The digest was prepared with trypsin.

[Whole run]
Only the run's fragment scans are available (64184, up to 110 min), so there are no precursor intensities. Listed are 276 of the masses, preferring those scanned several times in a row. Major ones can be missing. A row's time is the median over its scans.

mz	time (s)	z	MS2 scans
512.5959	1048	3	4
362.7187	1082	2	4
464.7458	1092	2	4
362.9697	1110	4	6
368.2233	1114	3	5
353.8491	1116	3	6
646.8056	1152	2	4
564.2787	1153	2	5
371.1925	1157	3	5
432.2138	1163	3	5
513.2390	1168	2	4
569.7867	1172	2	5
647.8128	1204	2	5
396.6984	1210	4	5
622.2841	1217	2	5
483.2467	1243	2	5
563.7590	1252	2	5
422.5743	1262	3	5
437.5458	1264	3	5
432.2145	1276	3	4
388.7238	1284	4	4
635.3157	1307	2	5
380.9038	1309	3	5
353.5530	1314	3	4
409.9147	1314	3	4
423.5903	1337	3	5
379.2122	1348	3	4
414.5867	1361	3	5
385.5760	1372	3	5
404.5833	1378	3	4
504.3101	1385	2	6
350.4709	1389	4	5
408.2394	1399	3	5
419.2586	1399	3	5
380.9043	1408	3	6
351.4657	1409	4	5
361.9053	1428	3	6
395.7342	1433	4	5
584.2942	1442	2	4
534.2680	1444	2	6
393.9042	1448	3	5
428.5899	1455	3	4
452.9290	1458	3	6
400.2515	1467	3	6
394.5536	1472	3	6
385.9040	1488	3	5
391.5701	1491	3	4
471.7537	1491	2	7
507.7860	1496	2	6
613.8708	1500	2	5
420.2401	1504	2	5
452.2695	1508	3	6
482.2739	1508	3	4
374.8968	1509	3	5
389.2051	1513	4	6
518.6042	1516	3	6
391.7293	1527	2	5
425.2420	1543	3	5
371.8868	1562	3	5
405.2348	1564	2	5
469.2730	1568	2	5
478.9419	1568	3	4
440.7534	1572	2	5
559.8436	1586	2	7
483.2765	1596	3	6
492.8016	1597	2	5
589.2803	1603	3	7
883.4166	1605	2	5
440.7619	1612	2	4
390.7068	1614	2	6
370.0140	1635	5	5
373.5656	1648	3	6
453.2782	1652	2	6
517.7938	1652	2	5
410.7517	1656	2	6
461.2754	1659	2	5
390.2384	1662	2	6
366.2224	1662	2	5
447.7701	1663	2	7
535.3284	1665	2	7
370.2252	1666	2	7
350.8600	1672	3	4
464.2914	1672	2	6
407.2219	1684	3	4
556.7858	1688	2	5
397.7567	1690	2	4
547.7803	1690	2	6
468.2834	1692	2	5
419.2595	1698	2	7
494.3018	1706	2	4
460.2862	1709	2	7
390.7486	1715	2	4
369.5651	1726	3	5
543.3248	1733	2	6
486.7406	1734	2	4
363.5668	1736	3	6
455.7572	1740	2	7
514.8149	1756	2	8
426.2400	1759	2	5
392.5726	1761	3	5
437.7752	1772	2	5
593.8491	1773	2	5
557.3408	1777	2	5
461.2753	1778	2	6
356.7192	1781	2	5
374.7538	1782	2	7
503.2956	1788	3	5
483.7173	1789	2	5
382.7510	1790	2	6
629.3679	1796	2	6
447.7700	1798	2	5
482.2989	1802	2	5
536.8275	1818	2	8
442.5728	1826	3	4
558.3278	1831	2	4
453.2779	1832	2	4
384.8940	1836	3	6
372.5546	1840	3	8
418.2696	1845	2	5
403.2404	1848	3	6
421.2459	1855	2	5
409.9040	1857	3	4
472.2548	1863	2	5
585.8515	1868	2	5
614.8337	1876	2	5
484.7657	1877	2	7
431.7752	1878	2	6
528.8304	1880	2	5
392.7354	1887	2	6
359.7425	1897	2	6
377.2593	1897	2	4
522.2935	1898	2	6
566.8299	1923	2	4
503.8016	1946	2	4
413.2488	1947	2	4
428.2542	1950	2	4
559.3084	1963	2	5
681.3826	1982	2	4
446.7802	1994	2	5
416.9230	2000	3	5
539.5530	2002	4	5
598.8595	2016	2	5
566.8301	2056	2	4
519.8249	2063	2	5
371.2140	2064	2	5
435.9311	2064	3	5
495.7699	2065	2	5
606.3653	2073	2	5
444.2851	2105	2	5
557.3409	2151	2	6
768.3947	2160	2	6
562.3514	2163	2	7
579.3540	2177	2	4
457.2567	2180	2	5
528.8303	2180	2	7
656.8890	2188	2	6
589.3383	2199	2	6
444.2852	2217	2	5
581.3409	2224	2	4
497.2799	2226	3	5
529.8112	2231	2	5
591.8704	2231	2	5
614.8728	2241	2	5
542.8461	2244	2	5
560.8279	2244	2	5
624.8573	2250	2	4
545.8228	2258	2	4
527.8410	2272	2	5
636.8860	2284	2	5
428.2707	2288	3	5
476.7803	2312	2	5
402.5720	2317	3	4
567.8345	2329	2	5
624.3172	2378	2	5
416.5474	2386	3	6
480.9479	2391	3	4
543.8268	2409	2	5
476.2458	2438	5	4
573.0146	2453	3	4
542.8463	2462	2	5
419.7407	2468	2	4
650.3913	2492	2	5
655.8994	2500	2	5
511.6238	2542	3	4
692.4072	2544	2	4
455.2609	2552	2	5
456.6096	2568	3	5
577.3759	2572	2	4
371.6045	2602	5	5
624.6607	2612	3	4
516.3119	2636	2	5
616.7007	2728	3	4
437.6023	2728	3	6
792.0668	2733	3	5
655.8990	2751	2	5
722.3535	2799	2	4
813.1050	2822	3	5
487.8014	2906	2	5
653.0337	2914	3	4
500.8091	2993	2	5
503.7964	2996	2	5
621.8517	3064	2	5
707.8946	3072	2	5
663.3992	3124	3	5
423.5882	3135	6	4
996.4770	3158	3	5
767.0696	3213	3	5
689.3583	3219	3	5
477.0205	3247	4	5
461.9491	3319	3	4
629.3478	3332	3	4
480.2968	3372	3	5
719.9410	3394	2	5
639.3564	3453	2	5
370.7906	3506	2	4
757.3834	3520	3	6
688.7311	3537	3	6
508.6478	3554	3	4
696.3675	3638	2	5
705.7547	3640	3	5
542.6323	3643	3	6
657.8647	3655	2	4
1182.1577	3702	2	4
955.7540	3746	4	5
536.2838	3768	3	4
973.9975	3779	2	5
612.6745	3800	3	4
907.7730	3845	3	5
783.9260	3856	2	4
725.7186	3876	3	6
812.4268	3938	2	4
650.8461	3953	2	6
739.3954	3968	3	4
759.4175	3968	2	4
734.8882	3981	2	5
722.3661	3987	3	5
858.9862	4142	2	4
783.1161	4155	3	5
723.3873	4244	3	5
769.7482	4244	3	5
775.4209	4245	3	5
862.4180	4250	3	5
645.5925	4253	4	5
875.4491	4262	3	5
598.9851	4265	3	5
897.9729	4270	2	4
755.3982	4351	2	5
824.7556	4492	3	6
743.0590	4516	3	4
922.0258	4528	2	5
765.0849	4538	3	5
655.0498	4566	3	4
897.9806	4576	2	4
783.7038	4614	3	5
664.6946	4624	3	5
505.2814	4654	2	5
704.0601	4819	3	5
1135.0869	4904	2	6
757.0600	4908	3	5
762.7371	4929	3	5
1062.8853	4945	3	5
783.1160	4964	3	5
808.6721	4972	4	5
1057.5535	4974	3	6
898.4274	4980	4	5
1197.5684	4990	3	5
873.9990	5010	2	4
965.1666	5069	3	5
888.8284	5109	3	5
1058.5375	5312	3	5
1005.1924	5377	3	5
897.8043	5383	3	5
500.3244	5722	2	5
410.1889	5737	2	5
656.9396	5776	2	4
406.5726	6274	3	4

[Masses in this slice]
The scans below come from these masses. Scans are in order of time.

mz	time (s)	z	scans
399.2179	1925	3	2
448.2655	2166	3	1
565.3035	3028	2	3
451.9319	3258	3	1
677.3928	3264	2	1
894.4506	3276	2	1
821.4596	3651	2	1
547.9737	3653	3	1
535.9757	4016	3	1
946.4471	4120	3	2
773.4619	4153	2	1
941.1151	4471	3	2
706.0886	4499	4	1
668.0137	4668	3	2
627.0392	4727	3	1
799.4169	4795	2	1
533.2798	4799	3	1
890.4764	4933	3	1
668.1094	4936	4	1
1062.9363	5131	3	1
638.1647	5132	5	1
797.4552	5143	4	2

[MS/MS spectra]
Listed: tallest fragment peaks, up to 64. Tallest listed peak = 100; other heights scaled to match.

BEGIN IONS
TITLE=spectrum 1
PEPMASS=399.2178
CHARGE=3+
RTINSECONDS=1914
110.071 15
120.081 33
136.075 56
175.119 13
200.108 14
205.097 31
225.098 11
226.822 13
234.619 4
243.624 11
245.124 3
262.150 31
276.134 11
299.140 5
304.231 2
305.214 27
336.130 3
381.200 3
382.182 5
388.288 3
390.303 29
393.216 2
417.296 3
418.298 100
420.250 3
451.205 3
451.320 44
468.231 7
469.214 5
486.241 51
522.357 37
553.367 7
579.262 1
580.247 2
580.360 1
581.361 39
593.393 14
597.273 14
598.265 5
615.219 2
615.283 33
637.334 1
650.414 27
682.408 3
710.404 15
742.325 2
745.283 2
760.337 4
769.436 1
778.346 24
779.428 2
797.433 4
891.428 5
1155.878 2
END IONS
Peak annotations: y1+ +R (175.12), y2+ +S (262.15), y3++ +H (200.11), y4+ +S (486.24), y4++ (243.62), y5+ +E (615.28), y6+ +Y (778.35), b1+ +(tmtpro)-L (418.30), b2+ +Y (581.36), b3+ +E (710.40), b4+ +S (797.43), y2-NH3+ (245.12), y3-H2O+ (381.20), y3-NH3+ (382.18), y4-H2O+ (468.23), y4-NH3+ (469.21), y4-H2O++ (234.62), y5-H2O+ (597.27), y5-H2O++ (299.14), y6-H2O+ (760.34), b4-H2O+ (779.43), a1+ (390.30), a2+ (553.37), a3+ (682.41), a4+ (769.44), prec-H2O+++ (393.22), int. SH (225.10), imm(H) (110.07), imm(Y) (136.08), whole tag (305.21)
Candidate peptides:
#1 (tmtpro)-LYESHSR | near certain, 99%

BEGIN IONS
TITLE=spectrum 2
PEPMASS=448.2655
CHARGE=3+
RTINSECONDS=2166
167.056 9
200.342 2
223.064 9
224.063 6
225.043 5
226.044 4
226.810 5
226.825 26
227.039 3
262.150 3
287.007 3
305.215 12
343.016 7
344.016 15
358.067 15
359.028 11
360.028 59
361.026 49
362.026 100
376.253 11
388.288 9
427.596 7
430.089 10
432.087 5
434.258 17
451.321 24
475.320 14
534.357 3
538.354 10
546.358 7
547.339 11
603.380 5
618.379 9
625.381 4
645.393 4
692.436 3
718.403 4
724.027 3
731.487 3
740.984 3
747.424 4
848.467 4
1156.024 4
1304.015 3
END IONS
Peak annotations: y1+ +K(tmtpro) (451.32), y2+ +S (538.35), y3+ +S (625.38), b1+ +(tmtpro)-A (376.25), b2+ +V (475.32), b3+ +A (546.36), b4+ +G (603.38), b5+ +D (718.40), whole tag (305.22)
Candidate peptides:
#1 (tmtpro)-AVAGDSSK(tmtpro) | near certain, 99%

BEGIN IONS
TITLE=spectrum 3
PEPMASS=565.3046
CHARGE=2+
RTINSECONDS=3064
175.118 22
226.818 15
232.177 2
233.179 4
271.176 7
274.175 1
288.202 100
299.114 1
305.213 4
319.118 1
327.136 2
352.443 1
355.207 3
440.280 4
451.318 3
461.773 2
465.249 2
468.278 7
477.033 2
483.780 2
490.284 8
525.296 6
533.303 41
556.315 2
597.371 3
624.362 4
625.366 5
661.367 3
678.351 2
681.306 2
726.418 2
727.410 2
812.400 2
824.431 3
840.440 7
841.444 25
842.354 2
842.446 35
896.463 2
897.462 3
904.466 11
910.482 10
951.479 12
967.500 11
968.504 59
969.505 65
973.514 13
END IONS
Peak annotations: none made
Candidate peptides: no confident match

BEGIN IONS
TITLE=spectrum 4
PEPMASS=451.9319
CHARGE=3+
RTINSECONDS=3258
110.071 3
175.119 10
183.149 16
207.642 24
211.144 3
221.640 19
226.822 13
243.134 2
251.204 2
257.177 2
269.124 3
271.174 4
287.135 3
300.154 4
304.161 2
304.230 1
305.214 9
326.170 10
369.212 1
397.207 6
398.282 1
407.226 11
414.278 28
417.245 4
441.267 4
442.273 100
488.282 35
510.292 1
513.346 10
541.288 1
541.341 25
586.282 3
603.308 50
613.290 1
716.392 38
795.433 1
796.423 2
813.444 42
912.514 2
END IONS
Peak annotations: y1+ +R (175.12), y2+ +E (304.16), y3+ +L (417.25), y4+ +A (488.28), y5+ +D (603.31), y6+ +L (716.39), y7+ +P (813.44), y7++ (407.23), y8+ +V (912.51), b1+ +(tmtpro)-H (442.27), b1++ (221.64), b2+ +V (541.34), b2++ (271.17), y2-NH3+ (287.14), y5-NH3+ (586.28), y7-H2O+ (795.43), y7-NH3+ (796.42), a1+ (414.28), a2+ (513.35), int. PL-CO (183.15), int. PL (211.14), int. LE (243.13), int. LDA (300.15), int. PLD (326.17), int. PLDA (397.21), int. PLDAL (510.29), imm(H) (110.07), whole tag (305.21)
Candidate peptides:
#1 (tmtpro)-HVPLDALER | near certain, 99%

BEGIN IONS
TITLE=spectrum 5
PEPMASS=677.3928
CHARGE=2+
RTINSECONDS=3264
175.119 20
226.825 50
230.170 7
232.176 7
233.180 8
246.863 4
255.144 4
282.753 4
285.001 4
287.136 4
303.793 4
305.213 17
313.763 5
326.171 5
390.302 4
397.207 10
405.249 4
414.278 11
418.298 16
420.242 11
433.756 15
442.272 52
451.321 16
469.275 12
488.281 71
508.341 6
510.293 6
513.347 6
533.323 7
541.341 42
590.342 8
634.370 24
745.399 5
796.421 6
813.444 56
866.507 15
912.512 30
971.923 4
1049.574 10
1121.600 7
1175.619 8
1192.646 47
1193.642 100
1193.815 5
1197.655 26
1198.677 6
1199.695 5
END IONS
Same neutral mass as scan 4, in a different charge state and at about the same time. The peaks in common include scan 4's b1+, b2+, y1+, y4+, y7+ and y8+.
Peak annotations: y1+ +R (175.12), y4+ +ALE (488.28), y7+ +PLD (813.44), y8+ +V (912.51), b1+ +(tmtpro)-H (442.27), b2+ +V (541.34), b5+ +PLD (866.51), b5++ (433.76), b6++ +A (469.28), b8++ +LE (590.34), y2-NH3+ (287.14), y7-NH3+ (796.42), a1+ (414.28), a2+ (513.35), int. PLD (326.17), int. PLDA (397.21), int. PLDAL (510.29), whole tag (305.21)
Candidate peptides:
#1 (tmtpro)-HVPLDALER | very likely, 95%

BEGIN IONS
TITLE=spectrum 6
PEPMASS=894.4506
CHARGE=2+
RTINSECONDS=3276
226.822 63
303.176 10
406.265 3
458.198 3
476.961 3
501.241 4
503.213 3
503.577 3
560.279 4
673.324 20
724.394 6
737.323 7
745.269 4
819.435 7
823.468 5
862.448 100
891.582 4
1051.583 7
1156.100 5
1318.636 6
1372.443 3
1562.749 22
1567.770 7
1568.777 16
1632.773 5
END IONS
Peak annotations: y2+ +QR (303.18), y6+ (737.32), b1+ +(tmtpro)-T (406.27), b4+ +GNF (724.39), b5+ +V (823.47), b7+ +ID (1051.58), y6-CH4SO+ (673.32), y12-CH4SO+ (1318.64), prec-CH4SO++ (862.45)
Candidate peptides:
#1 (tmtpro)-TGNFVIDSM(ox)AEQR | very likely, 90%

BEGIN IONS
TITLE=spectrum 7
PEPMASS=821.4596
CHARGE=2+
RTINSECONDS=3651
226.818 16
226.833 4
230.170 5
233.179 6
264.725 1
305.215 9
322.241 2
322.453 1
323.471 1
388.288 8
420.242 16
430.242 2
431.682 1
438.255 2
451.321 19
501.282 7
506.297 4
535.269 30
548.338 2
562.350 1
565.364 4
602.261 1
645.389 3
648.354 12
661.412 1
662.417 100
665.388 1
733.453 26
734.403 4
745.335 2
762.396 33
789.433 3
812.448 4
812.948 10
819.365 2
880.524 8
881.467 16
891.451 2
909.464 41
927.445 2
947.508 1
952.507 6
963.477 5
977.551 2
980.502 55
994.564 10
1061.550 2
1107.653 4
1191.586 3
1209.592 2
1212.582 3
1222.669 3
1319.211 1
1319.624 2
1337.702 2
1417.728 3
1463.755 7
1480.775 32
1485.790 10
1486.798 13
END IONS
Peak annotations: y1+ +K(tmtpro) (451.32), y2+ +N (565.36), y3+ +P (662.42), y4+ +A (733.45), y5+ +F (880.52), y6+ +N (994.56), y7+ +L (1107.65), y8+ +D (1222.67), b1+ +(tmtpro)-D (420.24), b2+ +D (535.27), b3+ +L (648.35), b4+ +N (762.40), b5+ +F (909.46), b6+ +A (980.50), y2-NH3+ (548.34), y3-NH3+ (645.39), b5-H2O+ (891.45), b6-NH3+ (963.48), a4+ (734.40), a5+ (881.47), a6+ (952.51), prec-H2O++ (812.45), prec-NH3++ (812.95), whole tag (305.22)
Candidate peptides:
#1 (tmtpro)-DDLNFAPNK(tmtpro) | near certain, 99%

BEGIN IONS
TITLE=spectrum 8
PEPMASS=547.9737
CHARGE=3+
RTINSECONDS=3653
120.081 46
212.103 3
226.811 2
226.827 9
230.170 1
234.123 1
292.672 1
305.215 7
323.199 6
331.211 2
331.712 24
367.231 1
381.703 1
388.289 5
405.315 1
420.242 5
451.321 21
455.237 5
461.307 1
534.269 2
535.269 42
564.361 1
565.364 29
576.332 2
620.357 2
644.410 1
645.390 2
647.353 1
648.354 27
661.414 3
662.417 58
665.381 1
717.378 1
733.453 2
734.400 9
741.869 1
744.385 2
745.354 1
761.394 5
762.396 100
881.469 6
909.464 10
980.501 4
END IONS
Same neutral mass as scan 7, in a different charge state and at about the same time. Shared peaks include that scan's b3+, b4+, b5+, b6+, y1+, y2+, y3+ and y4+.
Peak annotations: y1+ +K(tmtpro) (451.32), y2+ +N (565.36), y3+ +P (662.42), y3++ (331.71), y4+ +A (733.45), y4++ (367.23), b1+ +(tmtpro)-D (420.24), b2+ +D (535.27), b3+ +L (648.35), b4+ +N (762.40), b5+ +F (909.46), b6+ +A (980.50), y3-H2O+ (644.41), y3-NH3+ (645.39), y3-NH3++ (323.20), b4-H2O+ (744.39), a3+ (620.36), a4+ (734.40), a5+ (881.47), int. PN (212.10), imm(F) (120.08), whole tag (305.22)
Candidate peptides:
#1 (tmtpro)-DDLNFAPNK(tmtpro) | near certain, 99%

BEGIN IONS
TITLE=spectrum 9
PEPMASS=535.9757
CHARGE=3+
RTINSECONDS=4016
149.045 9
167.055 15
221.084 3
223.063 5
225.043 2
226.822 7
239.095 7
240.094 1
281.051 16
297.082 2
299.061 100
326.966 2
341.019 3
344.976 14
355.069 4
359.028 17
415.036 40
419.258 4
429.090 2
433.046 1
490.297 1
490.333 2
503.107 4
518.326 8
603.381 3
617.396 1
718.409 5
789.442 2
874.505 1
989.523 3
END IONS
Peak annotations: y4+ (490.30), y5+ +I (603.38), y6+ +D (718.41), y8+ +GV (874.51), y9+ +D (989.52), b1+ +(tmtpro)-N (419.26), b2+ +V (518.33), b3+ +V (617.40), b5+ +DG (789.44), a2+ (490.33)
Candidate peptides:
#1 (tmtpro)-NVVDGVDITTIR | very likely, 90%

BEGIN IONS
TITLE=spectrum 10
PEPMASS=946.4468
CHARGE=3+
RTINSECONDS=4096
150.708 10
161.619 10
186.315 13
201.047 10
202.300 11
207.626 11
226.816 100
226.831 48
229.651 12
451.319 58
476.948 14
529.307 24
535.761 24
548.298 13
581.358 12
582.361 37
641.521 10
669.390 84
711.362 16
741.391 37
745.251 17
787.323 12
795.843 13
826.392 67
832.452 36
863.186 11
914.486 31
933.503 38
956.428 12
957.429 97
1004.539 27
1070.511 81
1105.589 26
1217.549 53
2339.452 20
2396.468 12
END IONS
Peak annotations: y1+ +K(tmtpro) (451.32), y2+ +M (582.36), y3+ +S (669.39), y4+ +Y (832.45), y5+ +T (933.50), y6+ +A (1004.54), y7+ +T (1105.59), b2+ +(tmtpro)-NE (548.30), b3+ +Y (711.36), b4+ +D (826.39), b5+ +M (957.43), b6+ +L (1070.51), b7+ +M(ox) (1217.55)
Candidate peptides:
#1 (tmtpro)-NEYDMLM(ox)SNDGAATATYSMK(tmtpro) | near certain, 99%

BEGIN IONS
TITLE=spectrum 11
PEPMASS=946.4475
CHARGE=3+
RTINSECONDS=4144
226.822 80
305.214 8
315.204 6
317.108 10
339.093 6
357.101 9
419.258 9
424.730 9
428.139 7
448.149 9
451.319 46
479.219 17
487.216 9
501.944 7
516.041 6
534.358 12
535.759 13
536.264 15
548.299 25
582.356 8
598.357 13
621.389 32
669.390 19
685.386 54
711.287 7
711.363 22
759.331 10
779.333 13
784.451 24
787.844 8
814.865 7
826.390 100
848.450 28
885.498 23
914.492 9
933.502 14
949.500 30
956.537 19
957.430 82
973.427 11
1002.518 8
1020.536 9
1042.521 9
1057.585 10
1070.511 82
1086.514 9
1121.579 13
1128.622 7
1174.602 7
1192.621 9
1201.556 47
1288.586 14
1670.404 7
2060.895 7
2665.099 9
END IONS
Same precursor as scan 10. A modification may sit on another residue here, which would move the fragments between the two sites. Recurring here: scan 10's b2+, b3+, b4+, b5+, b6+ and y1+.
Peak annotations: y1+ +K(tmtpro) (451.32), y2+ +M(ox) (598.36), y3+ +S (685.39), y4+ +Y (848.45), y4++ (424.73), y5+ +T (949.50), y6+ +A (1020.54), y7+ +T (1121.58), y8+ +A (1192.62), b1+ +(tmtpro)-N (419.26), b2+ +E (548.30), b3+ +Y (711.36), b4+ +D (826.39), b5+ +M (957.43), b6+ +L (1070.51), b7+ +M (1201.56), b8+ +S (1288.59), y2-CH4SO+ (534.36), y3-CH4SO+ (621.39), y4-CH4SO+ (784.45), y5-CH4SO+ (885.50), y6-CH4SO+ (956.54), y6-H2O+ (1002.52), y7-CH4SO+ (1057.59), y8-CH4SO+ (1128.62), y8-H2O+ (1174.60), a6+ (1042.52), int. SND (317.11), int. MSND (448.15), whole tag (305.21)
Candidate peptides:
#1 (tmtpro)-NEYDMLMSNDGAATATYSM(ox)K(tmtpro) | near certain, 99%

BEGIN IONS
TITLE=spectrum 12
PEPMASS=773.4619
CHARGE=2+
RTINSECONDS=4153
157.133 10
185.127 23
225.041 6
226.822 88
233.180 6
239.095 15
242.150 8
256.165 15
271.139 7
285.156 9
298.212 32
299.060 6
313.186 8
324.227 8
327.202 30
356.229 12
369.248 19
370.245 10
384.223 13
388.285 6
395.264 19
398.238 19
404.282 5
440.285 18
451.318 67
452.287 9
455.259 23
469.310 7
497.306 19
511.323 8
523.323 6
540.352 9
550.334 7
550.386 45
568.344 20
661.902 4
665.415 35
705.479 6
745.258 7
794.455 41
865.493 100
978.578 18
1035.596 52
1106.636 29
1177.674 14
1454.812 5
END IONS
Peak annotations: y1+ +K(tmtpro) (451.32), y2+ +V (550.39), y3+ +D (665.42), y4+ +E (794.46), y5+ +A (865.49), y6+ +I (978.58), y7+ +G (1035.60), y8+ +A (1106.64), y9+ +A (1177.67), b2+ +AI (185.13), b3+ +L (298.21), b4+ +A (369.25), b5+ +A (440.29), b6+ +A (511.32), b7+ +G (568.34), b7-H2O+ (550.33), a2+ (157.13), a7+ (540.35), int. AGI (242.15), int. LAA (256.17), int. AAAG (271.14), int. AAGI (313.19), int. LAAA (327.20)
Candidate peptides:
#1 AILAAAGIAEDVK(tmtpro) | near certain, 99%

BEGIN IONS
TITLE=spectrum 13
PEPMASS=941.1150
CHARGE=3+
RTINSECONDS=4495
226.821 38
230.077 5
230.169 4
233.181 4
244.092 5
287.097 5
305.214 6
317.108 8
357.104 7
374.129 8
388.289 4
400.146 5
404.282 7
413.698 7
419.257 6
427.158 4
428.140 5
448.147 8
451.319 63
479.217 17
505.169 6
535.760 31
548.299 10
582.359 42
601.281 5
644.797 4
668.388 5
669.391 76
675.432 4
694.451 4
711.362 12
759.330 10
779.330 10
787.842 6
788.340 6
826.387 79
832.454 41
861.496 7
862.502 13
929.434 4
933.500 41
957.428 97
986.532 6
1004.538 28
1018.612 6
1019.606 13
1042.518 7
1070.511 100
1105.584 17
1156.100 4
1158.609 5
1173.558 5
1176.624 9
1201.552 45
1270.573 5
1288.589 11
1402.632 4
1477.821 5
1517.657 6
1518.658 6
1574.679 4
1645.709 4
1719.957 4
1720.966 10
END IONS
Relative to scan 10, this peptide measures about 16.00 Da lighter. Shared peaks include that scan's b6+, y1+, y2+, y3+, y4+, y5+, y6+ and y7+. Shifted by that mass: scan 10's b7+ to 1201.55.
Peak annotations: y1+ +K(tmtpro) (451.32), y2+ +M (582.36), y3+ +S (669.39), y4+ +Y (832.45), y5+ +T (933.50), y6+ +A (1004.54), y7+ +T (1105.58), y8+ +A (1176.62), b1+ +(tmtpro)-N (419.26), b2+ +E (548.30), b3+ +Y (711.36), b4+ +D (826.39), b5+ +M (957.43), b6+ +L (1070.51), b7+ +M (1201.55), b8+ +S (1288.59), b9+ +N (1402.63), b10+ +D (1517.66), b11+ +G (1574.68), b12+ +A (1645.71), y6-H2O+ (986.53), y8-H2O+ (1158.61), b8-H2O+ (1270.57), a5+ (929.43), a6+ (1042.52), a7+ (1173.56), int. ND (230.08), int. DGA (244.09), int. NDG (287.10), int. SND (317.11), int. SNDG (374.13), int. MSND (448.15), whole tag (305.21), b10+ isotope (1518.66)
Candidate peptides:
#1 (tmtpro)-NEYDMLMSNDGAATATYSMK(tmtpro) | near certain, 99%

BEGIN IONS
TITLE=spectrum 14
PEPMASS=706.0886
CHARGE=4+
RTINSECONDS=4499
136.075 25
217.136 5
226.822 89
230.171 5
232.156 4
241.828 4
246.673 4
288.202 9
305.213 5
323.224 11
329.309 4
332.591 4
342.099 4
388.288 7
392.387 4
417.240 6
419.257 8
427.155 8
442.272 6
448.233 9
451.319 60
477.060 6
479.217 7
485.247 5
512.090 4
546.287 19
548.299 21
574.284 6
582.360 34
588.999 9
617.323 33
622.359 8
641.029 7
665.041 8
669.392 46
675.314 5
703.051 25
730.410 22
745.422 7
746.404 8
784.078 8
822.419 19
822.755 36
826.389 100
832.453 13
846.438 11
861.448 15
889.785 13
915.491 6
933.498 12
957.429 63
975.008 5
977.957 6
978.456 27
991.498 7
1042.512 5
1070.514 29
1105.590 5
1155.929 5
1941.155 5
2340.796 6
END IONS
Same neutral mass as scan 13, in a different charge state and at about the same time. Shared peaks include that scan's b5+, b6+, y1+, y2+, y3+, y4+, y5+ and y7+.
Peak annotations: y1+ +K(tmtpro) (451.32), y2+ +M (582.36), y3+ +S (669.39), y4+ +Y (832.45), y5+ +T (933.50), y7+ +TA (1105.59), b1+ +(tmtpro)-N (419.26), b2+ +E (548.30), b4+ +YD (826.39), b5+ +M (957.43), b6+ +L (1070.51), y5-H2O+ (915.49), a6+ (1042.51), imm(Y) (136.08), whole tag (305.21)
Candidate peptides:
#1 (tmtpro)-NEYDMLMSNDGAATATYSMK(tmtpro) | near certain, 99%

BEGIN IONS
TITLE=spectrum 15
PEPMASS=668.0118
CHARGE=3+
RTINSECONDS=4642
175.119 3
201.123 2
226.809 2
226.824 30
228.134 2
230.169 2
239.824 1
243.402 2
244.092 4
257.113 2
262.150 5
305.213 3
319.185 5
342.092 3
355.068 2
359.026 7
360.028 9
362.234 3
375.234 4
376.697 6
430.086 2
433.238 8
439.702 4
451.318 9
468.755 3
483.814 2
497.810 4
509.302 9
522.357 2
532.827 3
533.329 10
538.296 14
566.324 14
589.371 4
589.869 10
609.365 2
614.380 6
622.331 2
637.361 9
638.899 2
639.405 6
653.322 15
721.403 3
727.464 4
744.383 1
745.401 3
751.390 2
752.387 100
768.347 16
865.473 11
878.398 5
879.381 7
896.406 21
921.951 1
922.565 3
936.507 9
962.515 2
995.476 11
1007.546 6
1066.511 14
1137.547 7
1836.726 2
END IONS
Peak annotations: y1+ +R (175.12), y2+ +S (262.15), y3+ +I (375.23), y4+ +Y (538.30), y5+ +D (653.32), y6+ +D (768.35), y7+ +Q (896.41), y8+ +V (995.48), y9+ +A (1066.51), y10+ +A (1137.55), b1+ +(tmtpro)-G (362.23), b2+ +F (509.30), b3+ +G (566.32), b4+ +A (637.36), b5+ +D (752.39), b6+ +L (865.47), b7+ +A (936.51), b8+ +A (1007.55), y7-H2O+ (878.40), y7-NH3+ (879.38), y7-H2O++ (439.70), a4+ (609.37), int. IS (201.12), int. VQ (228.13), int. QD (244.09), whole tag (305.21)
Candidate peptides:
#1 (tmtpro)-GFGADLAAVQDDYISR | near certain, 99%

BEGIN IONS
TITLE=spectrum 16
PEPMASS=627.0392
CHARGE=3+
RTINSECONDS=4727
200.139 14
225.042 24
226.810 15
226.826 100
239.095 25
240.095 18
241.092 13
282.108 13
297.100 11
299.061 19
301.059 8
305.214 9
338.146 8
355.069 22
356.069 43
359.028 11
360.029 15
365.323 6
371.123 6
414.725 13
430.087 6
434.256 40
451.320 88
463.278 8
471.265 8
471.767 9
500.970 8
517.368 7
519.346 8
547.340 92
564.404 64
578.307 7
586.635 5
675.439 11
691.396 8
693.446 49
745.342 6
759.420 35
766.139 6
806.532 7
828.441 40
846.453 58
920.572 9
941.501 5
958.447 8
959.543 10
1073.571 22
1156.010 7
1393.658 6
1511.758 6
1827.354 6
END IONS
Peak annotations: y1+ +K(tmtpro) (451.32), y2+ +I (564.40), y3+ +E (693.45), y4+ +I (806.53), y5+ +N (920.57), b1+ +(tmtpro)-E (434.26), b2+ +I (547.34), b4+ +PD (759.42), b5+ +S (846.45), b6+ +I (959.54), b7+ +N (1073.57), y3-H2O+ (675.44), b5-H2O+ (828.44), a2+ (519.35), whole tag (305.21)
Candidate peptides:
#1 (tmtpro)-EIPDSINIEIK(tmtpro) | near certain, 99%

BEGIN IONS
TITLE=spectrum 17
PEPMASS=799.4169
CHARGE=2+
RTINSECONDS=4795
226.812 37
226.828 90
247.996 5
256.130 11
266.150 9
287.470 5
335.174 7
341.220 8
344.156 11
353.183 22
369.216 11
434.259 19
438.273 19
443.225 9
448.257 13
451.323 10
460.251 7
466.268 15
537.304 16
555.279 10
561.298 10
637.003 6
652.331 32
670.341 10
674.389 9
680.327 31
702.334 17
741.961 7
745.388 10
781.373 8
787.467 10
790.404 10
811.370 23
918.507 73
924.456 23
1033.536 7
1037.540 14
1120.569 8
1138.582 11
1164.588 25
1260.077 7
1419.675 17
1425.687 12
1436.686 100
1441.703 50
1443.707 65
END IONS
Peak annotations: y4+ (460.25), y5+ +T (561.30), y6+ +L (674.39), y7+ +L (787.47), y8+ +M (918.51), y9+ +D (1033.54), y10+ +M (1164.59), b1+ +(tmtpro)-E (434.26), b3+ +MD (680.33), b4+ +M (811.37), b5+ +L (924.46), b6+ +L (1037.54), b7+ +T (1138.58), y3-NH3+ (344.16), y4-NH3+ (443.23), b7-H2O+ (1120.57), a2+ (537.30), a3+ (652.33), prec-H2O++ (790.40)
Candidate peptides:
#1 (tmtpro)-EMDMLLTVGER | near certain, 99%

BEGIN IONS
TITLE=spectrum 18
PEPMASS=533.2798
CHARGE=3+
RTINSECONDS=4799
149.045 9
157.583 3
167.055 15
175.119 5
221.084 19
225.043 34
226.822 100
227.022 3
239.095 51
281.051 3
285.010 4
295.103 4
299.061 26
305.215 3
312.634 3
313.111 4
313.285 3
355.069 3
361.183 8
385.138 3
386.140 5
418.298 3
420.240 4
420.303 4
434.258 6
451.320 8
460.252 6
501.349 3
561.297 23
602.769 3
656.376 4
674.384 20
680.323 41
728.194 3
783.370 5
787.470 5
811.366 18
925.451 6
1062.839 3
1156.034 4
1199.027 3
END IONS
Same neutral mass as scan 17, at another charge and at about the same time. Recurring here: that scan's b1+, b3+, b4+, y4+, y5+, y6+ and y7+.
Peak annotations: y1+ +R (175.12), y3+ +GE (361.18), y4+ +V (460.25), y5+ +T (561.30), y6+ +L (674.38), y7+ +L (787.47), b1+ +(tmtpro)-E (434.26), b3+ +MD (680.32), b4+ +M (811.37), y6-H2O+ (656.38), a4+ (783.37), whole tag (305.22)
Candidate peptides:
#1 (tmtpro)-EMDMLLTVGER | near certain, 99%

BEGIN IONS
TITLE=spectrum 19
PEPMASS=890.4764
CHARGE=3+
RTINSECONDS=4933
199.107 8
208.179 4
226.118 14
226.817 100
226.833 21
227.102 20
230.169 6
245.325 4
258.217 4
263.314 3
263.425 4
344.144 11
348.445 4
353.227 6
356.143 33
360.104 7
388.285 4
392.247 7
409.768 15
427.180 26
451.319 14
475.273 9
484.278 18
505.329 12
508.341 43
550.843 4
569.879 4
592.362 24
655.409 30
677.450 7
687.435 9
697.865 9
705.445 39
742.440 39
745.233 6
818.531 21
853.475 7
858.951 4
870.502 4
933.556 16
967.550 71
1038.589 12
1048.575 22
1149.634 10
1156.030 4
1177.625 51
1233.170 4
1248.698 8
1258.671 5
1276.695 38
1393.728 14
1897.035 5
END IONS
Peak annotations: y1+ +K(tmtpro) (451.32), y2+ +G (508.34), y3+ +F (655.41), y4+ +S (742.44), y5+ +Q (870.50), y6+ +P (967.55), y6++ (484.28), y7+ +A (1038.59), y10+ +PEE (1393.73), b1+ +(tmtpro)-S (392.25), b2+ +L (505.33), b3+ +S (592.36), b4+ +L (705.45), b5+ +L (818.53), b6+ +D (933.56), b7+ +D (1048.58), b8+ +E (1177.63), b9+ +V (1276.70), y5-NH3+ (853.48), y6-H2O++ (475.27), b4-H2O+ (687.44), a4+ (677.45), a8+ (1149.63), a9+ (1248.70), int. PE-CO (199.11), int. PQ (226.12), int. PE (227.10), int. LDD (344.14), int. PEE (356.14), int. DDE (360.10), int. PEEA (427.18)
Candidate peptides:
#1 (tmtpro)-SLSLLDDEVPEEAPQSFGK(tmtpro) | near certain, 99%

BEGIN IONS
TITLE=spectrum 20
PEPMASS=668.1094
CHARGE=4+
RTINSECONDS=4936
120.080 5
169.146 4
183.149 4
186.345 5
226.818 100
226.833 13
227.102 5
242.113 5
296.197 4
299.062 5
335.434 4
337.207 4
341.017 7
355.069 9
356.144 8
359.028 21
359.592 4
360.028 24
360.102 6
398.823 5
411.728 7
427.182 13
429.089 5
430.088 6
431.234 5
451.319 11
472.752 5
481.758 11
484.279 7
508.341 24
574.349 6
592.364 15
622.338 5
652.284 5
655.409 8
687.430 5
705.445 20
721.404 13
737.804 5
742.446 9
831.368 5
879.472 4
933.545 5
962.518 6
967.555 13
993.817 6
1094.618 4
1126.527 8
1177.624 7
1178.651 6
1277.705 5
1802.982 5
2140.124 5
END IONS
Same neutral mass as scan 19, at another charge and at about the same time. Recurring here: that scan's b4+, b8+, y1+, y2+, y3+, y4+, y6+ and y6++.
Peak annotations: y1+ +K(tmtpro) (451.32), y2+ +G (508.34), y3+ +F (655.41), y4+ +S (742.45), y6+ +PQ (967.56), y6++ (484.28), b3+ +(tmtpro)-SLS (592.36), b4+ +L (705.45), b8+ (1177.62), b3-H2O+ (574.35), b4-H2O+ (687.43), int. PEE (356.14), int. DDE (360.10), int. PEEA (427.18), imm(F) (120.08)
Candidate peptides:
#1 (tmtpro)-SLSLLDDEVPEEAPQSFGK(tmtpro) | near certain, 99%

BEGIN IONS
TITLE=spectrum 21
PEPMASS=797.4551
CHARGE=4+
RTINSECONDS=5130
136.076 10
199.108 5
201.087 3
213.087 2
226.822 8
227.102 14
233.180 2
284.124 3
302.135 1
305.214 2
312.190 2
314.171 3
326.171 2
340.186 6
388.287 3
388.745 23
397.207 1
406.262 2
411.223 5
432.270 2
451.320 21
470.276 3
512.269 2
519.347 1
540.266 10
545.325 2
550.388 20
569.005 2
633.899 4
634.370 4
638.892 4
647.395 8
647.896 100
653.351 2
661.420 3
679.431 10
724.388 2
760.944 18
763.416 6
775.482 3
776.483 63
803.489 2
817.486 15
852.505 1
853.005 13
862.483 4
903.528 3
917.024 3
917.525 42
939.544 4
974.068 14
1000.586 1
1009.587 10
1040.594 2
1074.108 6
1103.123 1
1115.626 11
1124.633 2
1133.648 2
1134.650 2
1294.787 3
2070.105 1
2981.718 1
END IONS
Peak annotations: y1+ +K(tmtpro) (451.32), y2+ +V (550.39), y3+ +E (679.43), y4+ +P (776.48), y4++ (388.75), y5+ +Y (939.54), y5++ (470.28), y6+ +T (1040.59), b1+ +(tmtpro)-T (406.26), b2+ +L (519.35), b3+ +D (634.37), b4+ +E (763.42), b5+ +V (862.48), b6+ +K(tmtpro) (1294.79), b6++ (647.90), b8++ +PE (760.94), b9++ +I (817.49), b10++ +A (853.01), b11++ +E (917.53), b12++ +L (974.07), b13++ +A (1009.59), b14++ +E (1074.11), b15++ +T (1124.63), y3-H2O+ (661.42), b6-H2O++ (638.89), b13-H2O++ (1000.59), b15-H2O++ (1115.63), int. PE-CO (199.11), int. AE (201.09), int. PE (227.10), int. AET-H2O (284.12), int. AET (302.14), int. EIA (314.17), int. PEV (326.17), int. PEI (340.19), int. PEIA (411.22), int. PEIAE (540.27), int. PEIAEL (653.35), imm(Y) (136.08), whole tag (305.21)
Candidate peptides:
#1 (tmtpro)-TLDEVK(tmtpro)PEIAELAETYPEVK(tmtpro) | near certain, 99%

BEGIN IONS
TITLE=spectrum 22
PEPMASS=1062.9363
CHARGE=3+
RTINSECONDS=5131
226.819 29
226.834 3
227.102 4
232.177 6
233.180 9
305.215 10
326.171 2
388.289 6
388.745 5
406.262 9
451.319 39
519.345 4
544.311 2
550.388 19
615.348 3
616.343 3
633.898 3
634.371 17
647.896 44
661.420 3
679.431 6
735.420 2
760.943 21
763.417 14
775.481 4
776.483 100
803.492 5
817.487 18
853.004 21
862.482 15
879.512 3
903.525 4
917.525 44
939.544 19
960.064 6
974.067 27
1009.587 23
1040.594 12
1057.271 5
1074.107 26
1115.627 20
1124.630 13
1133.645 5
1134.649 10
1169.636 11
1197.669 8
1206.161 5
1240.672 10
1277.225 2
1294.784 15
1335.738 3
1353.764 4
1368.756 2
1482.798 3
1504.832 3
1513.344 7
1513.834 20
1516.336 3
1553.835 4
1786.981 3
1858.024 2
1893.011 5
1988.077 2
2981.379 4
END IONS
Same neutral mass as scan 21, in a different charge state and at about the same time. Recurring here: that scan's b15++, y1+, y2+, y3+, y4+, y4++, y5+ and y6+.
Peak annotations: y1+ +K(tmtpro) (451.32), y2+ +V (550.39), y3+ +E (679.43), y4+ +P (776.48), y4++ (388.75), y5+ +Y (939.54), y6+ +T (1040.59), y7+ +E (1169.64), y8+ +A (1240.67), y9+ +L (1353.76), y10+ +E (1482.80), y11+ +A (1553.84), y14+ +PEI (1893.01), y17++ +EVK(tmtpro) (1277.23), b1+ +(tmtpro)-T (406.26), b2+ +L (519.35), b3+ +D (634.37), b4+ +E (763.42), b5+ +V (862.48), b6+ +K(tmtpro) (1294.78), b6++ (647.90), b8++ +PE (760.94), b9++ +I (817.49), b10++ +A (853.00), b11++ +E (917.53), b12++ +L (974.07), b13++ +A (1009.59), b14++ +E (1074.11), b15++ +T (1124.63), b16++ +Y (1206.16), b19++ +PEV (1368.76), y3-H2O+ (661.42), y9-H2O+ (1335.74), b15-H2O++ (1115.63), a4+ (735.42), int. PE (227.10), int. PEV (326.17), whole tag (305.22)
Candidate peptides:
#1 (tmtpro)-TLDEVK(tmtpro)PEIAELAETYPEVK(tmtpro) | near certain, 99%

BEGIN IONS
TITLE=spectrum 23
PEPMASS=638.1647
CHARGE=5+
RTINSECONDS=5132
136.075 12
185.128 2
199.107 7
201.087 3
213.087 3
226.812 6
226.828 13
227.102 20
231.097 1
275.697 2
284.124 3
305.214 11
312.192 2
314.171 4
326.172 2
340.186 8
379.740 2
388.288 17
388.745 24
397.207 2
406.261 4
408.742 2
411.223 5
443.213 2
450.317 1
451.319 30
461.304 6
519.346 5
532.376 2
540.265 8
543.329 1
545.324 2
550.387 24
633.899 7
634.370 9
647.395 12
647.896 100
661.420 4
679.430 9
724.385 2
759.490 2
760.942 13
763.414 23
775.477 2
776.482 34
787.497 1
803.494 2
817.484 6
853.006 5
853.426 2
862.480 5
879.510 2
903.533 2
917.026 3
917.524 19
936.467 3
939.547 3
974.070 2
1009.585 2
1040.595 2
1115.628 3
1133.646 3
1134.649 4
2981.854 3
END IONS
The same neutral mass as scan 22, in a different charge state and at about the same time. Recurring here: that scan's b13++, y1+, y2+, y3+, y4+, y4++, y5+ and y6+.
Peak annotations: y1+ +K(tmtpro) (451.32), y2+ +V (550.39), y2++ (275.70), y3+ +E (679.43), y4+ +P (776.48), y4++ (388.75), y5+ +Y (939.55), y6+ +T (1040.60), b1+ +(tmtpro)-T (406.26), b2+ +L (519.35), b3+ +D (634.37), b4+ +E (763.41), b5+ +V (862.48), b6++ +K(tmtpro) (647.90), b8++ +PE (760.94), b9++ +I (817.48), b10++ +A (853.01), b11++ +E (917.52), b12++ +L (974.07), b13++ +A (1009.59), y2-H2O+ (532.38), y3-H2O+ (661.42), y4-H2O++ (379.74), b15-H2O++ (1115.63), int. IA (185.13), int. PE-CO (199.11), int. AE (201.09), int. ET-H2O (213.09), int. PE (227.10), int. ET (231.10), int. EIA (314.17), int. PEV (326.17), int. PEI (340.19), int. PEIA (411.22), int. EIAE (443.21), int. PEIAE (540.27), imm(Y) (136.08), whole tag (305.21)
Candidate peptides:
#1 (tmtpro)-TLDEVK(tmtpro)PEIAELAETYPEVK(tmtpro) | near certain, 99%

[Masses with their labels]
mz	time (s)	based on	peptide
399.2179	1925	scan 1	(tmtpro)-LYESHSR
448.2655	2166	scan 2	(tmtpro)-AVAGDSSK(tmtpro)
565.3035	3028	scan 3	unassigned
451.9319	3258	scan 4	(tmtpro)-HVPLDALER
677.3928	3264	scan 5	(tmtpro)-HVPLDALER
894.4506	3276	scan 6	(tmtpro)-TGNFVIDSM(ox)AEQR
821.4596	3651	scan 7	(tmtpro)-DDLNFAPNK(tmtpro)
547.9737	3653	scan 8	(tmtpro)-DDLNFAPNK(tmtpro)
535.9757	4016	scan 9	(tmtpro)-NVVDGVDITTIR
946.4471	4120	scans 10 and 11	(tmtpro)-NEYDMLMSNDGAATATYSM(ox)K(tmtpro)
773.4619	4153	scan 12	AILAAAGIAEDVK(tmtpro)
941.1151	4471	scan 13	(tmtpro)-NEYDMLMSNDGAATATYSMK(tmtpro)
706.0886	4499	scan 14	(tmtpro)-NEYDMLMSNDGAATATYSMK(tmtpro)
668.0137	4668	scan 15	(tmtpro)-GFGADLAAVQDDYISR
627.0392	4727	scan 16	(tmtpro)-EIPDSINIEIK(tmtpro)
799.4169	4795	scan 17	(tmtpro)-EMDMLLTVGER
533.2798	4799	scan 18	(tmtpro)-EMDMLLTVGER
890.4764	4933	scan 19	(tmtpro)-SLSLLDDEVPEEAPQSFGK(tmtpro)
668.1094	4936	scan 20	(tmtpro)-SLSLLDDEVPEEAPQSFGK(tmtpro)
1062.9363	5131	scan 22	(tmtpro)-TLDEVK(tmtpro)PEIAELAETYPEVK(tmtpro)
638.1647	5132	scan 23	(tmtpro)-TLDEVK(tmtpro)PEIAELAETYPEVK(tmtpro)
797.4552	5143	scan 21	(tmtpro)-TLDEVK(tmtpro)PEIAELAETYPEVK(tmtpro)